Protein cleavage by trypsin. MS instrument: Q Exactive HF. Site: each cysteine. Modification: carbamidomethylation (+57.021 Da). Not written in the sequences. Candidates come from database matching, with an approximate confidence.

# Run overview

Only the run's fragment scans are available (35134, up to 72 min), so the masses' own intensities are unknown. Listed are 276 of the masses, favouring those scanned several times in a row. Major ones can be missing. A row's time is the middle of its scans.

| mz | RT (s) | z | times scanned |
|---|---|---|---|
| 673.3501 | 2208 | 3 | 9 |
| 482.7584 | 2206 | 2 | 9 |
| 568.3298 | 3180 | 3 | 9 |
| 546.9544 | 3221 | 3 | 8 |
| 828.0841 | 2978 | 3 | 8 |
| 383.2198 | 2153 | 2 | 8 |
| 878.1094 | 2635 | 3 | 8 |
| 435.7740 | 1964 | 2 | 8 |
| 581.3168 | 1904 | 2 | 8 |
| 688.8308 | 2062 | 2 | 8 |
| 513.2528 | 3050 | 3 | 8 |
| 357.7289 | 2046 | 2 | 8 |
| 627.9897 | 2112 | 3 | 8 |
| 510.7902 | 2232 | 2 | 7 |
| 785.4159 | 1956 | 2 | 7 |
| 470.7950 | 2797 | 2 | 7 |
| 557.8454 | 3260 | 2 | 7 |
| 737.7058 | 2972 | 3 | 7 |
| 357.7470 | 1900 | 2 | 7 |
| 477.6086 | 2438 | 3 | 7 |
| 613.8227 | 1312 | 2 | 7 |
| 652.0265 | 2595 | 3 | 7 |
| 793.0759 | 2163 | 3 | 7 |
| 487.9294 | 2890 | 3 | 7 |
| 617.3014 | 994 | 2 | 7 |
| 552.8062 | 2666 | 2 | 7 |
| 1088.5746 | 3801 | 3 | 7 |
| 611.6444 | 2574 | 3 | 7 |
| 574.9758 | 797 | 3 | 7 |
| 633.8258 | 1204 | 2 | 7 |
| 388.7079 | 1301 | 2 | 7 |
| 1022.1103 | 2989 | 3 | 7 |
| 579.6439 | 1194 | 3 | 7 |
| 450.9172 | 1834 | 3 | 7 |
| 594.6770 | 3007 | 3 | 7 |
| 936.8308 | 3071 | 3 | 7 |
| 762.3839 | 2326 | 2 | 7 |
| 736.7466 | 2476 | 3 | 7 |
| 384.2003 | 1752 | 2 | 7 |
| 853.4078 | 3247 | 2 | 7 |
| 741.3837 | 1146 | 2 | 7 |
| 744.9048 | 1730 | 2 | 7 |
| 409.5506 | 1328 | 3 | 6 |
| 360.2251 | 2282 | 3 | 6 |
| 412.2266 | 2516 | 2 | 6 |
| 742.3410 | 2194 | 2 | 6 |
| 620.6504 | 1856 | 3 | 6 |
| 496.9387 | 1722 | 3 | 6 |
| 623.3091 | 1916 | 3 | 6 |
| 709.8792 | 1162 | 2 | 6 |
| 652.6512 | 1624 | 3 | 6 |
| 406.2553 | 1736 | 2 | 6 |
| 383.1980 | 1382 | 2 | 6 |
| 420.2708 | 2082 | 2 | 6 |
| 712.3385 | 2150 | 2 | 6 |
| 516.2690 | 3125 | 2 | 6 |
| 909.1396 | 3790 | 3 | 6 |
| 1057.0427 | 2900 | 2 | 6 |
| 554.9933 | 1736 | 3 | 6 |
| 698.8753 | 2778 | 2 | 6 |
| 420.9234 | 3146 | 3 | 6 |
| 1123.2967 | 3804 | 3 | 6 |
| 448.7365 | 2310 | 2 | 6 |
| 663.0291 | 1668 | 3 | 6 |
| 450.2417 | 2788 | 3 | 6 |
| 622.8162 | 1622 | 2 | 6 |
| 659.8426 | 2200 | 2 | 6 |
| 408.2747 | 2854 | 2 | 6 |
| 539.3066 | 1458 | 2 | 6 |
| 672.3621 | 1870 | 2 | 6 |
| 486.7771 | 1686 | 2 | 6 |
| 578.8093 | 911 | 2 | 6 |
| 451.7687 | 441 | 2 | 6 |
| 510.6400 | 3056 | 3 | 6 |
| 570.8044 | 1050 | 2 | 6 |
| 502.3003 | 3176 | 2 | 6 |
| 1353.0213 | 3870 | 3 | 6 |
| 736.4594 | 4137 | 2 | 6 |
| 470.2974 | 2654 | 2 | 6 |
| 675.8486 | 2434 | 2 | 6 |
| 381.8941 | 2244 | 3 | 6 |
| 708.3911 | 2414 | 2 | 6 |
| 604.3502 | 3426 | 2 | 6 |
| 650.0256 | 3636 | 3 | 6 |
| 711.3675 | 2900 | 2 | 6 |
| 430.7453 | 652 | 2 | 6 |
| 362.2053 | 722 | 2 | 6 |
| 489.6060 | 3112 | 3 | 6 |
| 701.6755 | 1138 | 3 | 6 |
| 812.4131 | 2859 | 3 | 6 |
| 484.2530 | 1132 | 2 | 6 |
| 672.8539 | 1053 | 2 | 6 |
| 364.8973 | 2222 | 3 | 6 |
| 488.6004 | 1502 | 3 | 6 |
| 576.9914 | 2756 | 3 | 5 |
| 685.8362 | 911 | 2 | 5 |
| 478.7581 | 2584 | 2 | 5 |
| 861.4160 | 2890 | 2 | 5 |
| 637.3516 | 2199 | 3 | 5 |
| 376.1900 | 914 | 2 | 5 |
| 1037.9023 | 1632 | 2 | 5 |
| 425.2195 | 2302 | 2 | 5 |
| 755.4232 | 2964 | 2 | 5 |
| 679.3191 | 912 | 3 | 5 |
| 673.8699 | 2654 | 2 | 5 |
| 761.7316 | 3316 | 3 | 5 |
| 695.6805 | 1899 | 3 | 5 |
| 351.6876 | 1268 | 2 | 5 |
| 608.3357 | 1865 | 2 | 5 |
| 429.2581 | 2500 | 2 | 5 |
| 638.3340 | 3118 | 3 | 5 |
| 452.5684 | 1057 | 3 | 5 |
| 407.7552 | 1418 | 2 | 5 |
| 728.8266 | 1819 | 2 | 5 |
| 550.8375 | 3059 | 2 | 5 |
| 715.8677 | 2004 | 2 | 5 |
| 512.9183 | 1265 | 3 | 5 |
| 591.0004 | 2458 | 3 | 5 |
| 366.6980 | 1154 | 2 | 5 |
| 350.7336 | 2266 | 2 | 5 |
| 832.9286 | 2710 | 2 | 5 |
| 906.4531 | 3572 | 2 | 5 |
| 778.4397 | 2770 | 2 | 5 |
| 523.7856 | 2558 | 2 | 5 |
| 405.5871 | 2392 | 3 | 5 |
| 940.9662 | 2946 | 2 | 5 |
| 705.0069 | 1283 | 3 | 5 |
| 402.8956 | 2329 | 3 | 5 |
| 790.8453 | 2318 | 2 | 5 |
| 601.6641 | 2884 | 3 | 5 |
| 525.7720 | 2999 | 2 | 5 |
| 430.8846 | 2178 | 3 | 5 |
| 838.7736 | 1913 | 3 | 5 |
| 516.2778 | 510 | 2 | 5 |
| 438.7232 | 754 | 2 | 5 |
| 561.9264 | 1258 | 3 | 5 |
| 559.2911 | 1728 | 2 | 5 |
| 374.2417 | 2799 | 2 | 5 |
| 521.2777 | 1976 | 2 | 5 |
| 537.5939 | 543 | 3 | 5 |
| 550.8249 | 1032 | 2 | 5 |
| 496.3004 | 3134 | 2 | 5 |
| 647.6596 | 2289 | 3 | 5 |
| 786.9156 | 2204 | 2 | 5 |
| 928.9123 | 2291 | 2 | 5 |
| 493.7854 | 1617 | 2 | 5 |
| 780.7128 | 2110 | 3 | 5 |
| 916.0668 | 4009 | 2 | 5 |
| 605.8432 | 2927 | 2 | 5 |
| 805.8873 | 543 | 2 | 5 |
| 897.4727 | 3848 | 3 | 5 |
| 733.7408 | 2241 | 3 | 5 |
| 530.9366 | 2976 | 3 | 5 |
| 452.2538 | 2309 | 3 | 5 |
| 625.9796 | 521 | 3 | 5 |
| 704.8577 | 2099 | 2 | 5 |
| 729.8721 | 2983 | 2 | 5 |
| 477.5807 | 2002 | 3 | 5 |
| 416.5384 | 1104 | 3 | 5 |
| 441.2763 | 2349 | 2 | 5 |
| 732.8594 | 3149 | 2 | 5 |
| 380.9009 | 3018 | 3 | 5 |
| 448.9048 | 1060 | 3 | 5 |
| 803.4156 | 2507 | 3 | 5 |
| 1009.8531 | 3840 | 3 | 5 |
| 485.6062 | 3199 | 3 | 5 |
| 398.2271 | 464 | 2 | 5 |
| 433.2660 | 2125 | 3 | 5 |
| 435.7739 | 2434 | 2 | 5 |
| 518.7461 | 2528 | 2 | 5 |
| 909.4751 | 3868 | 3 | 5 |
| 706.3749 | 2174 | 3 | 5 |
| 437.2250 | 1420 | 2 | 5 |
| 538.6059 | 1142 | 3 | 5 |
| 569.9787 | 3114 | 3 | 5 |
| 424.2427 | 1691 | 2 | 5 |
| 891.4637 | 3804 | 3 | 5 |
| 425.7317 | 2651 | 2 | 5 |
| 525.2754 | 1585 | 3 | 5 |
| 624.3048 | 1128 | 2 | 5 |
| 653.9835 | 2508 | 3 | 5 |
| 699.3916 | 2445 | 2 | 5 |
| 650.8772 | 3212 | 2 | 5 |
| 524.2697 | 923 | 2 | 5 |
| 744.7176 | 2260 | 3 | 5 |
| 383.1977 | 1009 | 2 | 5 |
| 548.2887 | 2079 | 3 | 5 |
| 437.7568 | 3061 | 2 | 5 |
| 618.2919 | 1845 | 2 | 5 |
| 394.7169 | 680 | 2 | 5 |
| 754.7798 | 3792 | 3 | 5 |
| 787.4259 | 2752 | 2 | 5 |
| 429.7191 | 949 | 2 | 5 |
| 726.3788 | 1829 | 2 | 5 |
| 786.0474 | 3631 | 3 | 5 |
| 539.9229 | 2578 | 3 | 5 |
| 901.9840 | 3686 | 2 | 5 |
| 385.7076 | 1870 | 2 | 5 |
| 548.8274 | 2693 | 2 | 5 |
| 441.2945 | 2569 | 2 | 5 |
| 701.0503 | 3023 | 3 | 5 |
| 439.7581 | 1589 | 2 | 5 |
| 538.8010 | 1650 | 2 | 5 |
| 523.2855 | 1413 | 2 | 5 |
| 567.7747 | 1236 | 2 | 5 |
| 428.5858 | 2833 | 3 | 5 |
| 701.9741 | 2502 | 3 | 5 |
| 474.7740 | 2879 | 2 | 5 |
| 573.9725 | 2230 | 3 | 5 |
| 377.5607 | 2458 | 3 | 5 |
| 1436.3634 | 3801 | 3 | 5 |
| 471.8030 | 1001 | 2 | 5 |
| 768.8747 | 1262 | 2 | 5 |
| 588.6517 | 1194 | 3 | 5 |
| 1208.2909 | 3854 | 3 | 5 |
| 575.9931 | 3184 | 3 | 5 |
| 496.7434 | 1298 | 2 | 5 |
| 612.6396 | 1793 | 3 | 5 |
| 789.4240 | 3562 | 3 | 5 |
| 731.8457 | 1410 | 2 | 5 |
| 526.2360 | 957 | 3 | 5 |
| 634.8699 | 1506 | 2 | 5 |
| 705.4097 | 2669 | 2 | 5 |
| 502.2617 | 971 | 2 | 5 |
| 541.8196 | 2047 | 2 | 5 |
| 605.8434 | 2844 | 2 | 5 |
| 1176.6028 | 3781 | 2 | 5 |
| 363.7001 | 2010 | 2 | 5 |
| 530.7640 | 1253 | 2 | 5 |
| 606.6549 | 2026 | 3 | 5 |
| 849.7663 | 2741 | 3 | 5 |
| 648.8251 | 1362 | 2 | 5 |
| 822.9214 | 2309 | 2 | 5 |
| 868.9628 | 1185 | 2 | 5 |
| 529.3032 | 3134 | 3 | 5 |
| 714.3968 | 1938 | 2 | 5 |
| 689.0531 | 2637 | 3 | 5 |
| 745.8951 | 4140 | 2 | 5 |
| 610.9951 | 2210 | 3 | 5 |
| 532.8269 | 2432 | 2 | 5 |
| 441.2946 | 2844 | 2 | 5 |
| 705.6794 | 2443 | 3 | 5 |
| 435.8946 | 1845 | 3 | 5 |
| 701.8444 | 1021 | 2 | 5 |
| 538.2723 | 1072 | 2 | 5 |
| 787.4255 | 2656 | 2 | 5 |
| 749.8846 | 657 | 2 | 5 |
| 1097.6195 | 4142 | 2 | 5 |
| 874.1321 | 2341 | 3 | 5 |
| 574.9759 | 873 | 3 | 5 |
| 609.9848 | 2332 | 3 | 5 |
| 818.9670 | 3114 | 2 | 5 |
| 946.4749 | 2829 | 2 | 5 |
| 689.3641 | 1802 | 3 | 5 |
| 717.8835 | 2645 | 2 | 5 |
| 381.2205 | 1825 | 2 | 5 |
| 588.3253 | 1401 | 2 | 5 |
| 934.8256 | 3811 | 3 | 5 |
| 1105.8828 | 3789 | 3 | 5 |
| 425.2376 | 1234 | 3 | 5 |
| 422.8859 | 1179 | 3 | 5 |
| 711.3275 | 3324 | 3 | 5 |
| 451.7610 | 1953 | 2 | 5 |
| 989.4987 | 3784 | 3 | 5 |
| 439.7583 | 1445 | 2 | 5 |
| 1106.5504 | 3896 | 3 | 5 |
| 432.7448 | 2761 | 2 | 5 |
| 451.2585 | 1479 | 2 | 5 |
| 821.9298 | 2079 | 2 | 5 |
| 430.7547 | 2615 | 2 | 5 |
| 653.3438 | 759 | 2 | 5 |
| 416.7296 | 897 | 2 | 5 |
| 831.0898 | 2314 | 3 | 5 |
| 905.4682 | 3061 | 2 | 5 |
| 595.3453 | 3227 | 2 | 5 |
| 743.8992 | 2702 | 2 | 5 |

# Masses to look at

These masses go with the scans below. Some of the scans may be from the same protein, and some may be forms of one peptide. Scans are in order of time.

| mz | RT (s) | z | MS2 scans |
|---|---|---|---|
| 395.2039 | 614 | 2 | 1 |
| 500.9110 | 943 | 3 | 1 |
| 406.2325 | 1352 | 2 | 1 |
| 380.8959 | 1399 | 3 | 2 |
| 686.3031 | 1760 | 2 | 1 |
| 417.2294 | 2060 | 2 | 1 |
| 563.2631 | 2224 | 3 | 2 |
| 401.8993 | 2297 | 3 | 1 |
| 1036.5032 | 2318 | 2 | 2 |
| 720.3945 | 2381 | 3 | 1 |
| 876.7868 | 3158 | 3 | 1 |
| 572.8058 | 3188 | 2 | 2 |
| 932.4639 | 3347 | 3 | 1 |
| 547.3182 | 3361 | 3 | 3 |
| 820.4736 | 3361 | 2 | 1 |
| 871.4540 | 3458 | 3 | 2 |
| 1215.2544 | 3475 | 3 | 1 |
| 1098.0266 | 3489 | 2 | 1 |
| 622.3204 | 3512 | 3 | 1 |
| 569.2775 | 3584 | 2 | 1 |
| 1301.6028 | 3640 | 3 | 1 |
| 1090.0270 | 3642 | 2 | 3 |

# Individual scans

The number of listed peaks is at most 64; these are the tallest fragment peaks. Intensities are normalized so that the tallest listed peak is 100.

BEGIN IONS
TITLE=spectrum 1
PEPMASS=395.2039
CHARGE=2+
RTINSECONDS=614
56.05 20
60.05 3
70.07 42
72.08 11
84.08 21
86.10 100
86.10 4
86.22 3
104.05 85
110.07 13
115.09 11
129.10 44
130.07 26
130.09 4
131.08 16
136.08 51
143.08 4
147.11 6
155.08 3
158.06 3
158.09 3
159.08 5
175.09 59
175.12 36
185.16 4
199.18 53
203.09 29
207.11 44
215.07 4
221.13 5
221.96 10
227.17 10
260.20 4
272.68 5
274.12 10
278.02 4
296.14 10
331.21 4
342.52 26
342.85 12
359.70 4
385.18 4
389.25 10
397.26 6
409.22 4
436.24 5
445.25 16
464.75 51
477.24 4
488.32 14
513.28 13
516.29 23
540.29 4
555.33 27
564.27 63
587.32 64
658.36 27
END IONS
Likeliest peptide: MAAANGVR - 0.99
Marked peaks:
- V immonium, 72.08
- M immonium, 104.05
- y1-NH3, 158.09
- a2, 175.09
- y1, 175.12
- b2, 203.09
- b3, 274.12
- y3, 331.21
- y4, 445.25
- y5, 516.29
- y6, 587.32
- y7, 658.36

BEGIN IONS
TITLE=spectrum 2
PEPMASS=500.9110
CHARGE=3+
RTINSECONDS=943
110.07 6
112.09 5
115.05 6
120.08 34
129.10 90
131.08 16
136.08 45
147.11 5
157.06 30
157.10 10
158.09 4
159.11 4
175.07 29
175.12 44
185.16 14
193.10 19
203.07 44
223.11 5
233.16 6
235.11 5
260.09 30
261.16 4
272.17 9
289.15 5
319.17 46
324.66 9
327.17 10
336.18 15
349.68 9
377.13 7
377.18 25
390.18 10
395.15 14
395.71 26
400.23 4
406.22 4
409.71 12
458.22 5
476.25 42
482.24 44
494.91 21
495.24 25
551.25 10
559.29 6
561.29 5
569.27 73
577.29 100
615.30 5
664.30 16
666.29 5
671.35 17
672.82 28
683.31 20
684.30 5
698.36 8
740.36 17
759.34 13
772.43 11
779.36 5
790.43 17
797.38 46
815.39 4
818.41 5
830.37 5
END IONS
Likeliest peptide: GVDRKDFNSYGSR - 0.99
Marked peaks:
- R-NH3 immonium, 112.09
- F immonium, 120.08
- a2, 129.10
- Y immonium, 136.08
- b2, 157.10
- y1-NH3, 158.09
- y1, 175.12
- y3, 319.17
- b6-H2O 2+, 327.17
- b6 2+, 336.18
- int SYGS, 395.15
- int DRK, 400.23
- b7 2+, 409.71
- b8-NH3 2+, 458.22
- y4, 482.24
- precursor-H2O 3+, 494.91
- precursor-NH3 3+, 495.24
- y5-H2O, 551.25
- y5, 569.27
- y10 2+, 615.30
- y11-NH3 2+, 664.30
- y6-NH3, 666.29
- b6, 671.35
- y11 2+, 672.82
- y6, 683.31
- b7, 818.41
- y7, 830.37

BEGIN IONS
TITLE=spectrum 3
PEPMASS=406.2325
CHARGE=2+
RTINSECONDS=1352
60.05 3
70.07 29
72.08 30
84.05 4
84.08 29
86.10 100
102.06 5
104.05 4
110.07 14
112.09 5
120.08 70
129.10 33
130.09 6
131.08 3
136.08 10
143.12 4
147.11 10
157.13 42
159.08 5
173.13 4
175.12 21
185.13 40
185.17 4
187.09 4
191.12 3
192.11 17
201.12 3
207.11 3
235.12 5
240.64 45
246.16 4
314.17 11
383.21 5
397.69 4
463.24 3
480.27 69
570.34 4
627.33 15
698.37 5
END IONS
Likeliest peptide: IAFPHAR - 0.50; or LAFPHAR - 0.50
The I/L forms fit the peaks equally well.
Marked peaks for the leading candidate:
- P immonium, 70.07
- L/I immonium, 86.10
- H immonium, 110.07
- R-NH3 immonium, 112.09
- F immonium, 120.08
- a2, 157.13
- y1, 175.12
- b2, 185.13
- int PH, 235.12
- y4 2+, 240.64
- y2, 246.16
- y5 2+, 314.17
- y3, 383.21
- y4-NH3, 463.24
- y4, 480.27
- y5, 627.33

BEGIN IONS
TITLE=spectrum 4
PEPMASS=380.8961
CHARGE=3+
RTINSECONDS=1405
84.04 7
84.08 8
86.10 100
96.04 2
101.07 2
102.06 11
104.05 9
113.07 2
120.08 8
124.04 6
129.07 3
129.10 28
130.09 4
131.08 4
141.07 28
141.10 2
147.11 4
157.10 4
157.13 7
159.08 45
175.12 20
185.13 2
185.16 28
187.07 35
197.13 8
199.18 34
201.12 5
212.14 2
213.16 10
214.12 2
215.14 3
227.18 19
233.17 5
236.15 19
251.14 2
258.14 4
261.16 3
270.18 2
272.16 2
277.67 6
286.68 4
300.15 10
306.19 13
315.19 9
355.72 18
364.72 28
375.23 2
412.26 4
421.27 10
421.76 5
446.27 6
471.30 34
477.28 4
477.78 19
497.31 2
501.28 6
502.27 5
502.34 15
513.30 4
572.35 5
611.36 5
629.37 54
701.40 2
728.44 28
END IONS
Likeliest peptide: GELLVGTPAKR - 0.99
Marked peaks:
- E-H2O immonium, 84.04
- K-NH3 immonium, 84.08
- L/I immonium, 86.10
- E immonium, 102.06
- int VG-CO, 129.10
- int VG, 157.10
- a2, 159.08
- y1, 175.12
- int LV-CO, 185.16
- b2, 187.07
- int LL-CO, 199.18
- int LV, 213.16
- int LL, 227.18
- y4 2+, 236.15
- int VGT, 258.14
- int LVG, 270.18
- a3, 272.16
- y5-H2O 2+, 277.67
- y5 2+, 286.68
- b3, 300.15
- y6-H2O 2+, 306.19
- y6 2+, 315.19
- y7-H2O 2+, 355.72
- y7 2+, 364.72
- y8-H2O 2+, 412.26
- y8 2+, 421.27
- y4, 471.30
- y5, 572.35
- y6-H2O, 611.36
- y6, 629.37
- y7, 728.44

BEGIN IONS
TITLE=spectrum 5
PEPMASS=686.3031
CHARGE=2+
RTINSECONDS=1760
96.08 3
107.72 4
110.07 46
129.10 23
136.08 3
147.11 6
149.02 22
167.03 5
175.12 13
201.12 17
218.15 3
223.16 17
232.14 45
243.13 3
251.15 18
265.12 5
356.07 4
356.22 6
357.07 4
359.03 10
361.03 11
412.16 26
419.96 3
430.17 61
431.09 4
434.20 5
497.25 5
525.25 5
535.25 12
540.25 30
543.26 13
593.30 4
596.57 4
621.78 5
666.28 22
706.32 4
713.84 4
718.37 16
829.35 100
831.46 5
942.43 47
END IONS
Likeliest peptide: EYHIYMTSDGR - 0.99
Marked peaks:
- H immonium, 110.07
- Y immonium, 136.08
- y1, 175.12
- int HI-CO, 223.16
- y2, 232.14
- int HI, 251.15
- a2, 265.12
- b3-H2O, 412.16
- b3, 430.17
- y4, 434.20
- b4-H2O, 525.25
- y5, 535.25
- y9 2+, 540.25
- b4, 543.26
- y10 2+, 621.78
- y6, 666.28
- b5, 706.32
- y7, 829.35
- y8, 942.43

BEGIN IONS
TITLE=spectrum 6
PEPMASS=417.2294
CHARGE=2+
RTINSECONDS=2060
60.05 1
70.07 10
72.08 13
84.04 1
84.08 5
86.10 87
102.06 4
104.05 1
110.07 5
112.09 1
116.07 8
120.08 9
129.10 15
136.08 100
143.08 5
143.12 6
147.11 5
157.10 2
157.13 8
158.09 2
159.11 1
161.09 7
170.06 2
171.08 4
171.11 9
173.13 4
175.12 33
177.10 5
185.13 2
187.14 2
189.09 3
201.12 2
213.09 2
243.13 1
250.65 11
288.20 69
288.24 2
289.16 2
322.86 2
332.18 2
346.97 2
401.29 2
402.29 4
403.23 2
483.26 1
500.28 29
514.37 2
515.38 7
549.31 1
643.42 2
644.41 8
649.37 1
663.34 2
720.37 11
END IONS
Likeliest peptide: LGYPDLR - 0.90
Marked peaks:
- P immonium, 70.07
- L/I immonium, 86.10
- R-NH3 immonium, 112.09
- Y immonium, 136.08
- a2, 143.12
- y1-NH3, 158.09
- b2, 171.11
- y1, 175.12
- int PD, 213.09
- y4 2+, 250.65
- y2, 288.20
- y5 2+, 332.18
- y3, 403.23
- y4-NH3, 483.26
- y4, 500.28
- y5, 663.34
- y6, 720.37

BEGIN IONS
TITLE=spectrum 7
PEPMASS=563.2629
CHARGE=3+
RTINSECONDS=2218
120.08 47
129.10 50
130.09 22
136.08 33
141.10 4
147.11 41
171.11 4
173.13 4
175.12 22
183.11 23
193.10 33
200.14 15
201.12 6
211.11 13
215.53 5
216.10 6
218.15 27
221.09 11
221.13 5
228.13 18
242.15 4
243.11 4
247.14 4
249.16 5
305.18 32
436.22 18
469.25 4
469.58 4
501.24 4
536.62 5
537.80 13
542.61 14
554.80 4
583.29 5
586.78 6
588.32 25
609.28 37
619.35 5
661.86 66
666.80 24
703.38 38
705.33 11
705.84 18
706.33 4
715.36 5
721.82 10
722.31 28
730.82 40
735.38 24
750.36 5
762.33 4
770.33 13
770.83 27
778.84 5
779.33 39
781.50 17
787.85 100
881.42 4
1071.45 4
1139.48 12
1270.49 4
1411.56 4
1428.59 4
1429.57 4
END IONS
Likeliest peptide: INQDTDRDFFMSAK - 0.99
Marked peaks:
- F immonium, 120.08
- y1-H2O, 129.10
- y1-NH3, 130.09
- y1, 147.11
- a2, 200.14
- y2-NH3, 201.12
- b2-NH3, 211.11
- y2, 218.15
- b2, 228.13
- int NQ, 243.11
- y3, 305.18
- y4, 436.22
- y8 2+, 501.24
- y5, 583.29
- y10 2+, 609.28
- y11 2+, 666.80
- y12-H2O 2+, 721.82
- y12-NH3 2+, 722.31
- y12 2+, 730.82
- b13-H2O 2+, 762.33
- y13-H2O 2+, 778.84
- y13-NH3 2+, 779.33
- y13 2+, 787.85

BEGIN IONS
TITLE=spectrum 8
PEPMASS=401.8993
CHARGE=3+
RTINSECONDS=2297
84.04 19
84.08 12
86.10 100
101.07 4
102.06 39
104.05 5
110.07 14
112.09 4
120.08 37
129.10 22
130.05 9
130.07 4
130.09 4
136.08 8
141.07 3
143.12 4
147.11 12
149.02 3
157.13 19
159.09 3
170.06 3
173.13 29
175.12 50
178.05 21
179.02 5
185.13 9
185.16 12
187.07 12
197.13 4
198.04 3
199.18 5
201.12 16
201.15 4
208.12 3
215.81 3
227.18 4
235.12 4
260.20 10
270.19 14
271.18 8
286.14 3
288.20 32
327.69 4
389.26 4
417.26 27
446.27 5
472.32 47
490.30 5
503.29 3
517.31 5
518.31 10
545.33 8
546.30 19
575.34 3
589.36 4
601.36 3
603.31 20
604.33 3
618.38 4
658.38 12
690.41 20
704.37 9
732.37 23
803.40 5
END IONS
Likeliest peptide: RIFEGEALLR - 0.99
Marked peaks:
- E-H2O immonium, 84.04
- L/I immonium, 86.10
- E immonium, 102.06
- R-NH3 immonium, 112.09
- F immonium, 120.08
- int AL-CO, 157.13
- y1, 175.12
- int AL, 185.13
- int EG, 187.07
- int LL-CO, 199.18
- y3 2+, 201.15
- int LL, 227.18
- b2, 270.19
- y2-NH3, 271.18
- y2, 288.20
- a3, 389.26
- b3, 417.26
- y4, 472.32
- a4, 518.31
- b4, 546.30
- y5, 601.36
- y6, 658.38
- a6, 704.37
- b6, 732.37
- b7, 803.40

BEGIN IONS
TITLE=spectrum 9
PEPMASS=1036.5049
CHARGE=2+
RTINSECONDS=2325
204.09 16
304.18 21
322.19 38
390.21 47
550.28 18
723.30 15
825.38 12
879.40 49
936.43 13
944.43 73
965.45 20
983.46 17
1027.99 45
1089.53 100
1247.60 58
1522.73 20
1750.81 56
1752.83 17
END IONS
Likeliest peptide: AIHGGNFQGTPIGVSMDNTR - 0.90
Marked peaks:
- b3-H2O, 304.18
- b3, 322.19
- y3, 390.21
- b6, 550.28
- y6, 723.30
- y8, 879.40
- y18 2+, 944.43
- b10-H2O, 965.45
- b10, 983.46
- precursor-NH3 2+, 1027.99
- y10, 1089.53
- y12, 1247.60
- y14, 1522.73
- y17, 1750.81

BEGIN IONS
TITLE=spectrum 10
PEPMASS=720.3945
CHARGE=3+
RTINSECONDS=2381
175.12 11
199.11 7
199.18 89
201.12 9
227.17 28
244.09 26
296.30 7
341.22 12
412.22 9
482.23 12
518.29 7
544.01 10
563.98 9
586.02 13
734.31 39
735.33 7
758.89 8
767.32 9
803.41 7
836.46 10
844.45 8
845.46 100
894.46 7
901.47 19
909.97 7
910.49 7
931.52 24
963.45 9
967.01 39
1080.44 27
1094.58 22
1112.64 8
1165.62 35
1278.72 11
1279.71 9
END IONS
Likeliest peptide: IINEPTAAAIAYGLDKKGGEK - 0.90
Marked peaks:
- int PT, 199.11
- a2, 199.18
- b2, 227.17
- int NE, 244.09
- b3, 341.22
- int PTAAA, 412.22
- y5, 518.29
- y17-H2O 2+, 836.46
- y17 2+, 845.46
- y18-NH3 2+, 901.47
- y18 2+, 909.97
- y9, 931.52
- y19 2+, 967.01
- y10, 1094.58
- y11, 1165.62

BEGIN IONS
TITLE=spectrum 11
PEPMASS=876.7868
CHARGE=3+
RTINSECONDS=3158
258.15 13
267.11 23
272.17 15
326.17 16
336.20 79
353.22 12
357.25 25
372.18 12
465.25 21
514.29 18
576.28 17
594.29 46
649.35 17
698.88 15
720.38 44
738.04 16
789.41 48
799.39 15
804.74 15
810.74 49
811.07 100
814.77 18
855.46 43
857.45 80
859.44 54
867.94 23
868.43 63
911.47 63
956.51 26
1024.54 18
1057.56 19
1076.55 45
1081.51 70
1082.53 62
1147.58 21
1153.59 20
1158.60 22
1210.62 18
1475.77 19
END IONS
Likeliest peptide: VVHEEFGILEGLM[Oxidation]TTVHATTATQK - 0.99
Marked peaks:
- y2-NH3, 258.15
- int HE, 267.11
- b3, 336.20
- b4, 465.25
- b5-H2O, 576.28
- b5, 594.29
- y6, 649.35
- y7, 720.38
- y22 3+, 810.74
- y8, 857.45
- y16 2+, 859.44
- b8, 911.47
- y9, 956.51
- b9, 1024.54
- y10, 1057.56
- b20-H2O 2+, 1082.53
- b10, 1153.59
- y11, 1158.60
- b11, 1210.62
- y14, 1475.77

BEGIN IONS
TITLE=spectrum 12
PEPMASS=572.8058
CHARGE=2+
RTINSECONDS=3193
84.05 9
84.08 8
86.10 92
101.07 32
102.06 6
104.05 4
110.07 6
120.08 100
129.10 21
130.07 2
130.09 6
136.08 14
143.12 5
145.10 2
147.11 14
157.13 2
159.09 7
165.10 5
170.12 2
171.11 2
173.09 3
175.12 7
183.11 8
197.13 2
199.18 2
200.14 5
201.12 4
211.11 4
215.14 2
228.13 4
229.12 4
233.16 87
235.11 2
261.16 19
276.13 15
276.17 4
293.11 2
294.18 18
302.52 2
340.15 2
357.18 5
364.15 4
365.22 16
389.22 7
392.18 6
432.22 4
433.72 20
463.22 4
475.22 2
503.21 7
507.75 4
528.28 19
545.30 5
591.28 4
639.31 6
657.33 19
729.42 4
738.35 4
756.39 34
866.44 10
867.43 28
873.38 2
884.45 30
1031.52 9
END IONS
Likeliest peptide: LFQVEYAFK - 0.99
Marked peaks:
- E-H2O immonium, 84.05
- K-NH3 immonium, 84.08
- L/I immonium, 86.10
- Q immonium, 101.07
- E immonium, 102.06
- F immonium, 120.08
- y1-H2O, 129.10
- y1-NH3, 130.09
- Y immonium, 136.08
- y1, 147.11
- int QV-CO, 200.14
- int VE-CO, 201.12
- int VE-H2O, 211.11
- int QV, 228.13
- int VE, 229.12
- a2, 233.16
- int YA, 235.11
- b2, 261.16
- int FQ, 276.13
- y2-H2O, 276.17
- int EY, 293.11
- y2, 294.18
- int QVE, 357.18
- int EYA, 364.15
- y3, 365.22
- b3, 389.22
- int VEY, 392.18
- y7-H2O 2+, 433.72
- int VEYA, 463.22
- y8-NH3 2+, 507.75
- y4, 528.28
- y5-H2O, 639.31
- y5, 657.33
- y6, 756.39
- y7-H2O, 866.44
- y7-NH3, 867.43
- y7, 884.45
- y8, 1031.52

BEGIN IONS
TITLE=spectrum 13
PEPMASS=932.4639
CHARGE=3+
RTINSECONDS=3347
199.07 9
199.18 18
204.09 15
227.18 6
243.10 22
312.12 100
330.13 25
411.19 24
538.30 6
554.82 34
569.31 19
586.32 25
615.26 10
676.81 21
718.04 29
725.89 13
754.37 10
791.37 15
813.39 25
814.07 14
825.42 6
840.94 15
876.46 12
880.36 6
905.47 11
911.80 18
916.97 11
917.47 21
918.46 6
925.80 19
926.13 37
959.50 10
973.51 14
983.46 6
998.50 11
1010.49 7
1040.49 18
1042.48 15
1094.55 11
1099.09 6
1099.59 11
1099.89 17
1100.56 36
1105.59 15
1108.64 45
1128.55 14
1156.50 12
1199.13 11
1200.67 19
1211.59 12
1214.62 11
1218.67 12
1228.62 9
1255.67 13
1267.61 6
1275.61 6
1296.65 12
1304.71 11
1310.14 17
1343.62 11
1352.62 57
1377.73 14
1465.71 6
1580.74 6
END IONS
Likeliest peptide: LLENGDRWETEIAENLRSESLYR picked at isotope +2 - 0.90
Marked peaks:
- a2, 199.18
- b2, 227.18
- y4, 538.30
- y9 2+, 569.31
- y12 2+, 725.89
- y6, 754.37
- y14 2+, 840.94
- y15 2+, 905.47
- precursor-H2O 3+, 925.80
- precursor-NH3 3+, 926.13
- y16 2+, 998.50
- b19 2+, 1128.55
- b21 2+, 1228.62
- y21-NH3 2+, 1275.61
- b22 2+, 1310.14
- b11, 1343.62

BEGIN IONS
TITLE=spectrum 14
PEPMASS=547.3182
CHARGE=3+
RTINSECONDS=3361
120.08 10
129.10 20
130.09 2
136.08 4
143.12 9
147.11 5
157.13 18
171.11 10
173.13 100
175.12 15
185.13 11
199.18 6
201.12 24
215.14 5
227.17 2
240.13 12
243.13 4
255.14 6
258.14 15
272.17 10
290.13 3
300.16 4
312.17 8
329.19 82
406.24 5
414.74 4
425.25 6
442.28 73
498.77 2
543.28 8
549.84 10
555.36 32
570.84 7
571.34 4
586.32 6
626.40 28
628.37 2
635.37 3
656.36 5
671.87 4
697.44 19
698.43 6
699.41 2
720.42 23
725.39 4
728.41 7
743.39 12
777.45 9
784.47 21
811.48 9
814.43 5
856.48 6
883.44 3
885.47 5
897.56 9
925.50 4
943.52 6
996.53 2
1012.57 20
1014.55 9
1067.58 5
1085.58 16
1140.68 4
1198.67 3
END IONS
Likeliest peptide: unidentified

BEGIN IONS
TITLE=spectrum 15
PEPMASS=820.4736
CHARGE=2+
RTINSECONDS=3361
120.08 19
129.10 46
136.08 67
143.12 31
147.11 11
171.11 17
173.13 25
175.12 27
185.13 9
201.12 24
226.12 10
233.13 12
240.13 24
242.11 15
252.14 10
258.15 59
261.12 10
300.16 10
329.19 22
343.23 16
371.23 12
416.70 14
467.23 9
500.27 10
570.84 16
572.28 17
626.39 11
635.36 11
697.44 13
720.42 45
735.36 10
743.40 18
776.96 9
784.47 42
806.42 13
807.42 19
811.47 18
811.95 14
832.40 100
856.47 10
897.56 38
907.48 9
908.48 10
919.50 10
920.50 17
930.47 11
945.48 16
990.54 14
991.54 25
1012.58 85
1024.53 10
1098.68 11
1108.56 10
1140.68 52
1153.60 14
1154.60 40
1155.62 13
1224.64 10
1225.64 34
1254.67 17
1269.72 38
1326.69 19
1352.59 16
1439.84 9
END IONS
Likeliest peptide: no reliable match

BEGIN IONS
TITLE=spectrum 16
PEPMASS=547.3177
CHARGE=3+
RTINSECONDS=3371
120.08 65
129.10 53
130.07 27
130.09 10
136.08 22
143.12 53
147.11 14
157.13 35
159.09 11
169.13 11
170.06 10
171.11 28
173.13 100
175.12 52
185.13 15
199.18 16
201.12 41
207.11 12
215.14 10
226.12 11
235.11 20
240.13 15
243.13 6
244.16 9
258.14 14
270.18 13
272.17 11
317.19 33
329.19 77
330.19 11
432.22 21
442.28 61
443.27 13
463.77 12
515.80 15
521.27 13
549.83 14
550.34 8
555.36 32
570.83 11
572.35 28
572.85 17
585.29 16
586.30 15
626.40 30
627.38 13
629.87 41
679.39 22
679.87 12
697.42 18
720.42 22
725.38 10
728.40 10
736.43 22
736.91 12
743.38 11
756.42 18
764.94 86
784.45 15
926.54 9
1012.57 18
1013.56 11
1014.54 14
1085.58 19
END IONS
Likeliest peptide: no peptide assigned

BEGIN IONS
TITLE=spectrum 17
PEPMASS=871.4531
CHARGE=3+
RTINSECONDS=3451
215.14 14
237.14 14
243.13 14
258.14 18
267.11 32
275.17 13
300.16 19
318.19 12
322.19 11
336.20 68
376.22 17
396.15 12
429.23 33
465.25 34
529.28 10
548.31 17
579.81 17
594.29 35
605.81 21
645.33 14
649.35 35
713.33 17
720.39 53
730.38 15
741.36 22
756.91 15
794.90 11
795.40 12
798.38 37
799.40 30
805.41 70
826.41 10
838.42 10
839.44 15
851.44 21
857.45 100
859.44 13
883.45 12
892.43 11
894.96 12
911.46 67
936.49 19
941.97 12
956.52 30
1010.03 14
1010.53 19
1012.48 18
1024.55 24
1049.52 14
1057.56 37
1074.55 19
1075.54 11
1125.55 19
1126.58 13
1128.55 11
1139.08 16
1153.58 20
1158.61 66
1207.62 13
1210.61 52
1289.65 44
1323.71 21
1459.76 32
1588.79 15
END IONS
Compared with scan 11, this peptide measures about 16.00 Da lighter. Recurring here: scan 11's b10, b11, y6, y7, y8, y9, y10 and y11. Shifted by that mass, divided by the ion's charge: scan 11's y14 to 1459.76, y16 2+ to 851.44, y22 3+ to 805.41.
Likeliest peptide: VVHEEFGILEGLMTTVHATTATQK - 0.99
Marked peaks:
- int LE-CO, 215.14
- int VH, 237.14
- int LE, 243.13
- y2-NH3, 258.14
- int HE, 267.11
- y2, 275.17
- int LEG, 300.16
- b3-H2O, 318.19
- b3, 336.20
- y3, 376.22
- int HEE, 396.15
- y8 2+, 429.23
- b4, 465.25
- y10 2+, 529.28
- y5, 548.31
- y11 2+, 579.81
- b5, 594.29
- b11 2+, 605.81
- y12 2+, 645.33
- y6, 649.35
- y7, 720.39
- y14 2+, 730.38
- b6, 741.36
- y15 2+, 794.90
- y15 2+ iso1, 795.40
- b7, 798.38
- y22 3+, 805.41
- y23 3+, 838.42
- y8-H2O, 839.44
- y16 2+, 851.44
- y8, 857.45
- b8, 911.46
- y18 2+, 936.49
- y9, 956.52
- y19 2+, 1010.03
- y19 2+ iso1, 1010.53
- b9, 1024.55
- y10, 1057.56
- y20 2+, 1074.55
- y21 2+, 1139.08
- b10, 1153.58
- y11, 1158.61
- y22 2+, 1207.62
- b11, 1210.61
- y12, 1289.65
- b12, 1323.71
- y14, 1459.76
- y15, 1588.79

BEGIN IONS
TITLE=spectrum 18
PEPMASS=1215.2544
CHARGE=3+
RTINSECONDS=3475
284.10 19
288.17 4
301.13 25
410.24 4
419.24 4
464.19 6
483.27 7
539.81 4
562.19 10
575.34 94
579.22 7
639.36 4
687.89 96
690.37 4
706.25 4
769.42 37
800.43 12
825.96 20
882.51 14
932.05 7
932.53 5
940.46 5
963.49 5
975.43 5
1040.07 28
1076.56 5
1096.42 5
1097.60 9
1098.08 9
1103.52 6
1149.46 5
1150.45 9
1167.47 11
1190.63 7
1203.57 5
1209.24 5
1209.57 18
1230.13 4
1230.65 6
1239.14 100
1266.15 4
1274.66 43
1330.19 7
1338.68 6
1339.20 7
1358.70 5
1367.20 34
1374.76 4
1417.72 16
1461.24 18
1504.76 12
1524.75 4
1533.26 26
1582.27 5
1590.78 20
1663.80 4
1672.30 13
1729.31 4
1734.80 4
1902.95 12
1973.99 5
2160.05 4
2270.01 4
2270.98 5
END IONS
Likeliest peptide: WNYDGSSTGQAPGEDSEVILYPQAIFKDPFRR - 0.99
Marked peaks:
- b2-NH3, 284.10
- y4 2+, 288.17
- b2, 301.13
- int PQAI, 410.24
- b3, 464.19
- y7 2+, 483.27
- y8 2+, 539.81
- b4-NH3, 562.19
- y4, 575.34
- b4, 579.22
- y10 2+, 639.36
- y11 2+, 687.89
- y5, 690.37
- b6-NH3, 706.25
- y12 2+, 769.42
- y13 2+, 825.96
- y14 2+, 882.51
- y15 2+, 932.05
- y17 2+, 1040.07
- b10, 1096.42
- y18 2+, 1097.60
- b11-H2O, 1149.46
- b11-NH3, 1150.45
- b11, 1167.47
- y20 2+, 1190.63
- precursor-H2O 3+, 1209.24
- precursor-NH3 3+, 1209.57
- y21-H2O 2+, 1230.13
- y21 2+, 1239.14
- y22-NH3 2+, 1266.15
- y22 2+, 1274.66
- y23-NH3 2+, 1330.19
- y23 2+, 1338.68
- y24-NH3 2+, 1358.70
- y24 2+, 1367.20
- y11, 1374.76
- y25 2+, 1417.72
- y26 2+, 1461.24
- y27 2+, 1504.76
- y28-NH3 2+, 1524.75
- y28 2+, 1533.26
- y29-NH3 2+, 1582.27
- y29 2+, 1590.78
- y30-NH3 2+, 1663.80
- y30 2+, 1672.30
- y31 2+, 1729.31
- b21, 2270.01

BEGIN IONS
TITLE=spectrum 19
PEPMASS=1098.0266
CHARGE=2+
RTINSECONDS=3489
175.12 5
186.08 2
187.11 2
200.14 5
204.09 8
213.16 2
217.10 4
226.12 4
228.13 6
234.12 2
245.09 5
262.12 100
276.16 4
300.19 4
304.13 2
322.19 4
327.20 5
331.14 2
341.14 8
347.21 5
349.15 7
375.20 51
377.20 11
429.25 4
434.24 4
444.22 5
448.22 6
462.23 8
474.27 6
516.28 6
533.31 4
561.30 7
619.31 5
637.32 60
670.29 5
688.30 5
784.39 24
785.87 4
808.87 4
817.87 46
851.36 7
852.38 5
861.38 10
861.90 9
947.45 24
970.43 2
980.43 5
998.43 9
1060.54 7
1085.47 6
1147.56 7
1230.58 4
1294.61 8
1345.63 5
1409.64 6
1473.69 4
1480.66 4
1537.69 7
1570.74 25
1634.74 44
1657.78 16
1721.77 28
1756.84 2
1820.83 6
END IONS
Likeliest peptide: FNIVSPGADM[Oxidation]SIYFPYTEK - 0.99
Marked peaks:
- int VS, 187.11
- int NI-CO, 200.14
- int IV, 213.16
- int PGA, 226.12
- int NI, 228.13
- a2, 234.12
- b2-NH3, 245.09
- b2, 262.12
- y2, 276.16
- int IVS, 300.19
- int NIV, 327.20
- int PGAD, 341.14
- a3, 347.21
- b3, 375.20
- y3, 377.20
- b4, 474.27
- a5, 533.31
- b5, 561.30
- y5-H2O, 619.31
- y5, 637.32
- y6, 784.39
- y14-CH4SO 2+, 785.87
- y14-H2O 2+, 808.87
- y14 2+, 817.87
- y15-H2O 2+, 852.38
- y15 2+, 861.38
- y7, 947.45
- y8, 1060.54
- y9, 1147.56
- b12-H2O, 1230.58
- y10, 1294.61
- y11-CH4SO, 1345.63
- y13-CH4SO, 1473.69
- y12, 1480.66
- y13, 1537.69
- y14-CH4SO, 1570.74
- y14, 1634.74
- y15-CH4SO, 1657.78
- y15, 1721.77
- y16-CH4SO, 1756.84
- y16, 1820.83

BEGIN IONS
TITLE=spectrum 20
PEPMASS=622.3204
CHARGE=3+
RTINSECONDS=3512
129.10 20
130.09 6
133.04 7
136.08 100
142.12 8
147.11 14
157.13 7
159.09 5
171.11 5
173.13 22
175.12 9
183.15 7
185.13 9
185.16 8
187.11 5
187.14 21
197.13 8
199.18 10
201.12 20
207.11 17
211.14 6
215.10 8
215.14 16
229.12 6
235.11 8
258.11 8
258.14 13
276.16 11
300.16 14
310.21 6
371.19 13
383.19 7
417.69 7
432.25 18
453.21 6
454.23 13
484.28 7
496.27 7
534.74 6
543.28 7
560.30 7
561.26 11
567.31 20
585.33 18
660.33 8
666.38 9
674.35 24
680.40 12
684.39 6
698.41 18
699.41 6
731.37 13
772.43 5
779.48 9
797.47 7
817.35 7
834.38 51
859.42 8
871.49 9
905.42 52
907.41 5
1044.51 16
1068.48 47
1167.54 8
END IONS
Likeliest peptide: no reliable match

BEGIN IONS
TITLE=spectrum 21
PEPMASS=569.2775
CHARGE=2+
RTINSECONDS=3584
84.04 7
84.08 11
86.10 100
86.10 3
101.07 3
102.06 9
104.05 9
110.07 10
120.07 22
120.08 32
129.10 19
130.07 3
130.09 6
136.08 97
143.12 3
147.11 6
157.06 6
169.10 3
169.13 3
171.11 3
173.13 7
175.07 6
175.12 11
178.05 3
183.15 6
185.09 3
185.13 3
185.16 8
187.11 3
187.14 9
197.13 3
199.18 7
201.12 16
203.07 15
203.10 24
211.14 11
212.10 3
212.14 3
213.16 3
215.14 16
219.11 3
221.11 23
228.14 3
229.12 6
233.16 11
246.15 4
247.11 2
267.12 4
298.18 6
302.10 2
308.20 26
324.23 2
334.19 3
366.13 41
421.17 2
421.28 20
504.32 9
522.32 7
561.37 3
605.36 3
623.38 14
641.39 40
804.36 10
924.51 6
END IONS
Likeliest peptide: SDYMPPILTT - 0.98
Marked peaks:
- L/I immonium, 86.10
- y1-H2O, 102.06
- M immonium, 104.05
- y1, 120.07
- Y immonium, 136.08
- a2, 175.07
- int PI-CO, 183.15
- int LT-CO, 187.14
- int LT-H2O, 197.13
- b2, 203.07
- y2-H2O, 203.10
- int PI, 211.14
- int LT, 215.14
- y2, 221.11
- int PPI, 308.20
- int PIL, 324.23
- y3, 334.19
- b3, 366.13
- int PPIL, 421.28
- y6-H2O, 623.38
- y6, 641.39
- b7, 804.36

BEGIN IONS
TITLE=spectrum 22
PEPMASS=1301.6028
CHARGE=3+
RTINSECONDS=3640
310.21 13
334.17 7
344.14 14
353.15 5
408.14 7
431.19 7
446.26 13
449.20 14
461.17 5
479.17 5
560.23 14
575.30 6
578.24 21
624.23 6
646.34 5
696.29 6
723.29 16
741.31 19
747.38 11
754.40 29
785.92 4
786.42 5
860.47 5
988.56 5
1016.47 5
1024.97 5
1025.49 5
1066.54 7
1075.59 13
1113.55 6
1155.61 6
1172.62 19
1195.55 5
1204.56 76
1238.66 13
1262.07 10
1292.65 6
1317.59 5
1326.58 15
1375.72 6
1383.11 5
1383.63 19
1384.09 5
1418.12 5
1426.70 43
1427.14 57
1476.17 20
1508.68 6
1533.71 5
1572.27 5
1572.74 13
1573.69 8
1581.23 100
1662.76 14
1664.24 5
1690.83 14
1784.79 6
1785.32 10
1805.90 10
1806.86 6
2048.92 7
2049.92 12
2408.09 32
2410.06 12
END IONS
Likeliest peptide: SFVDEYPIVSIEDPFDQDDWEHYSKLTAEIGEK picked at isotope +1 - 0.99
Marked peaks:
- int PIV, 310.21
- b3, 334.17
- int VDE, 344.14
- int DEY, 408.14
- b4-H2O, 431.19
- y4, 446.26
- b4, 449.20
- b5-H2O, 560.23
- y5, 575.30
- b5, 578.24
- y6, 646.34
- b6-H2O, 723.29
- b6, 741.31
- y7, 747.38
- y8, 860.47
- y9, 988.56
- y17-NH3 2+, 1016.47
- y17 2+, 1024.97
- y10, 1075.59
- y20-H2O 2+, 1195.55
- y20 2+, 1204.56
- y11, 1238.66
- y21 2+, 1262.07
- y22-H2O 2+, 1317.59
- y22 2+, 1326.58
- y12, 1375.72
- y23 2+, 1383.11
- y24-NH3 2+, 1418.12
- y25 2+, 1476.17
- y27-H2O 2+, 1572.27
- y27-NH3 2+, 1572.74
- y27 2+, 1581.23
- y28 2+, 1662.76
- b28 2+, 1664.24
- y14, 1690.83
- y30 2+, 1784.79
- b30 2+, 1785.32
- y15, 1805.90
- y17, 2048.92
- y17 iso1, 2049.92
- y20, 2408.09

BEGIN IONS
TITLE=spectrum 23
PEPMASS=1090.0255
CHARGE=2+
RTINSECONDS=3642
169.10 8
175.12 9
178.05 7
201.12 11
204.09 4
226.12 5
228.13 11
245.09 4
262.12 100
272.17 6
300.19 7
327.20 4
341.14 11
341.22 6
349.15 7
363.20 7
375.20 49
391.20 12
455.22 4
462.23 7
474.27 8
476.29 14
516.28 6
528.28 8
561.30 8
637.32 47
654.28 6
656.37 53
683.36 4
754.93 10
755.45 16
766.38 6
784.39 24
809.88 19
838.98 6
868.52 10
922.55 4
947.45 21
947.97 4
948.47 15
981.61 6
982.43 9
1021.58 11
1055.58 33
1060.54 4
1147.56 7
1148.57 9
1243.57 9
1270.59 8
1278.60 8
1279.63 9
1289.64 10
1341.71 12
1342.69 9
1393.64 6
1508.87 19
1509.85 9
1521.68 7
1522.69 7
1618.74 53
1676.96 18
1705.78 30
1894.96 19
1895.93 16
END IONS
Relative to scan 19, the neutral mass is about 16.00 Da lighter. Shared peaks include scan 19's b3, b4, b5, y5, y6, y7, y8 and y9. Moved by the same mass, divided by the ion's charge: scan 19's y10 to 1278.60, y13 to 1521.68, y14 to 1618.74, y14 2+ to 809.88, y15 to 1705.78.
Likeliest peptide: FNIVSPGADMSIYFPYTEK - 0.99
Marked peaks:
- int SI, 201.12
- int PGA, 226.12
- int NI, 228.13
- b2-NH3, 245.09
- b2, 262.12
- int IVS, 300.19
- int NIV, 327.20
- int PGAD, 341.14
- b3, 375.20
- b4, 474.27
- b5, 561.30
- y5, 637.32
- y6-H2O, 766.38
- y6, 784.39
- y14 2+, 809.88
- y7, 947.45
- y8, 1060.54
- y9, 1147.56
- y9 iso1, 1148.57
- y10, 1278.60
- y11, 1393.64
- y13, 1521.68
- y13 iso1, 1522.69
- y14, 1618.74
- y15, 1705.78

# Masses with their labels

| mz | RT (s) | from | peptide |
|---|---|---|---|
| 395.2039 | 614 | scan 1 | MAAANGVR |
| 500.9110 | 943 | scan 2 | GVDRKDFNSYGSR |
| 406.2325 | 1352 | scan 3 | IAFPHAR (I or L uncertain) |
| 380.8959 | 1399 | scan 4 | GELLVGTPAKR |
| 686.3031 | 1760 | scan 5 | EYHIYMTSDGR |
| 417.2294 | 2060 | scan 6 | LGYPDLR |
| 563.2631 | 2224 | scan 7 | INQDTDRDFFMSAK |
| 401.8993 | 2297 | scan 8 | RIFEGEALLR |
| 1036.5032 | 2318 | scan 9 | AIHGGNFQGTPIGVSMDNTR |
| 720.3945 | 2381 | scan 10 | IINEPTAAAIAYGLDKKGGEK |
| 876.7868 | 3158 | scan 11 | VVHEEFGILEGLM[Oxidation]TTVHATTATQK |
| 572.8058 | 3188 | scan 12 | LFQVEYAFK |
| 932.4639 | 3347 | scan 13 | LLENGDRWETEIAENLRSESLYR picked at isotope +2 |
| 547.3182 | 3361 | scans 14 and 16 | unlabelled |
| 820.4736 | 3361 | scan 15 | unlabelled |
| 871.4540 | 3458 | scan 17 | VVHEEFGILEGLMTTVHATTATQK |
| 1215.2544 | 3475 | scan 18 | WNYDGSSTGQAPGEDSEVILYPQAIFKDPFRR |
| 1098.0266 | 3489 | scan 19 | FNIVSPGADM[Oxidation]SIYFPYTEK |
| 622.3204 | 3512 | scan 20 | unlabelled |
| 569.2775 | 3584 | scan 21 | SDYMPPILTT |
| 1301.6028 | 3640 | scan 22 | SFVDEYPIVSIEDPFDQDDWEHYSKLTAEIGEK picked at isotope +1 |
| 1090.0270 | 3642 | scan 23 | FNIVSPGADMSIYFPYTEK |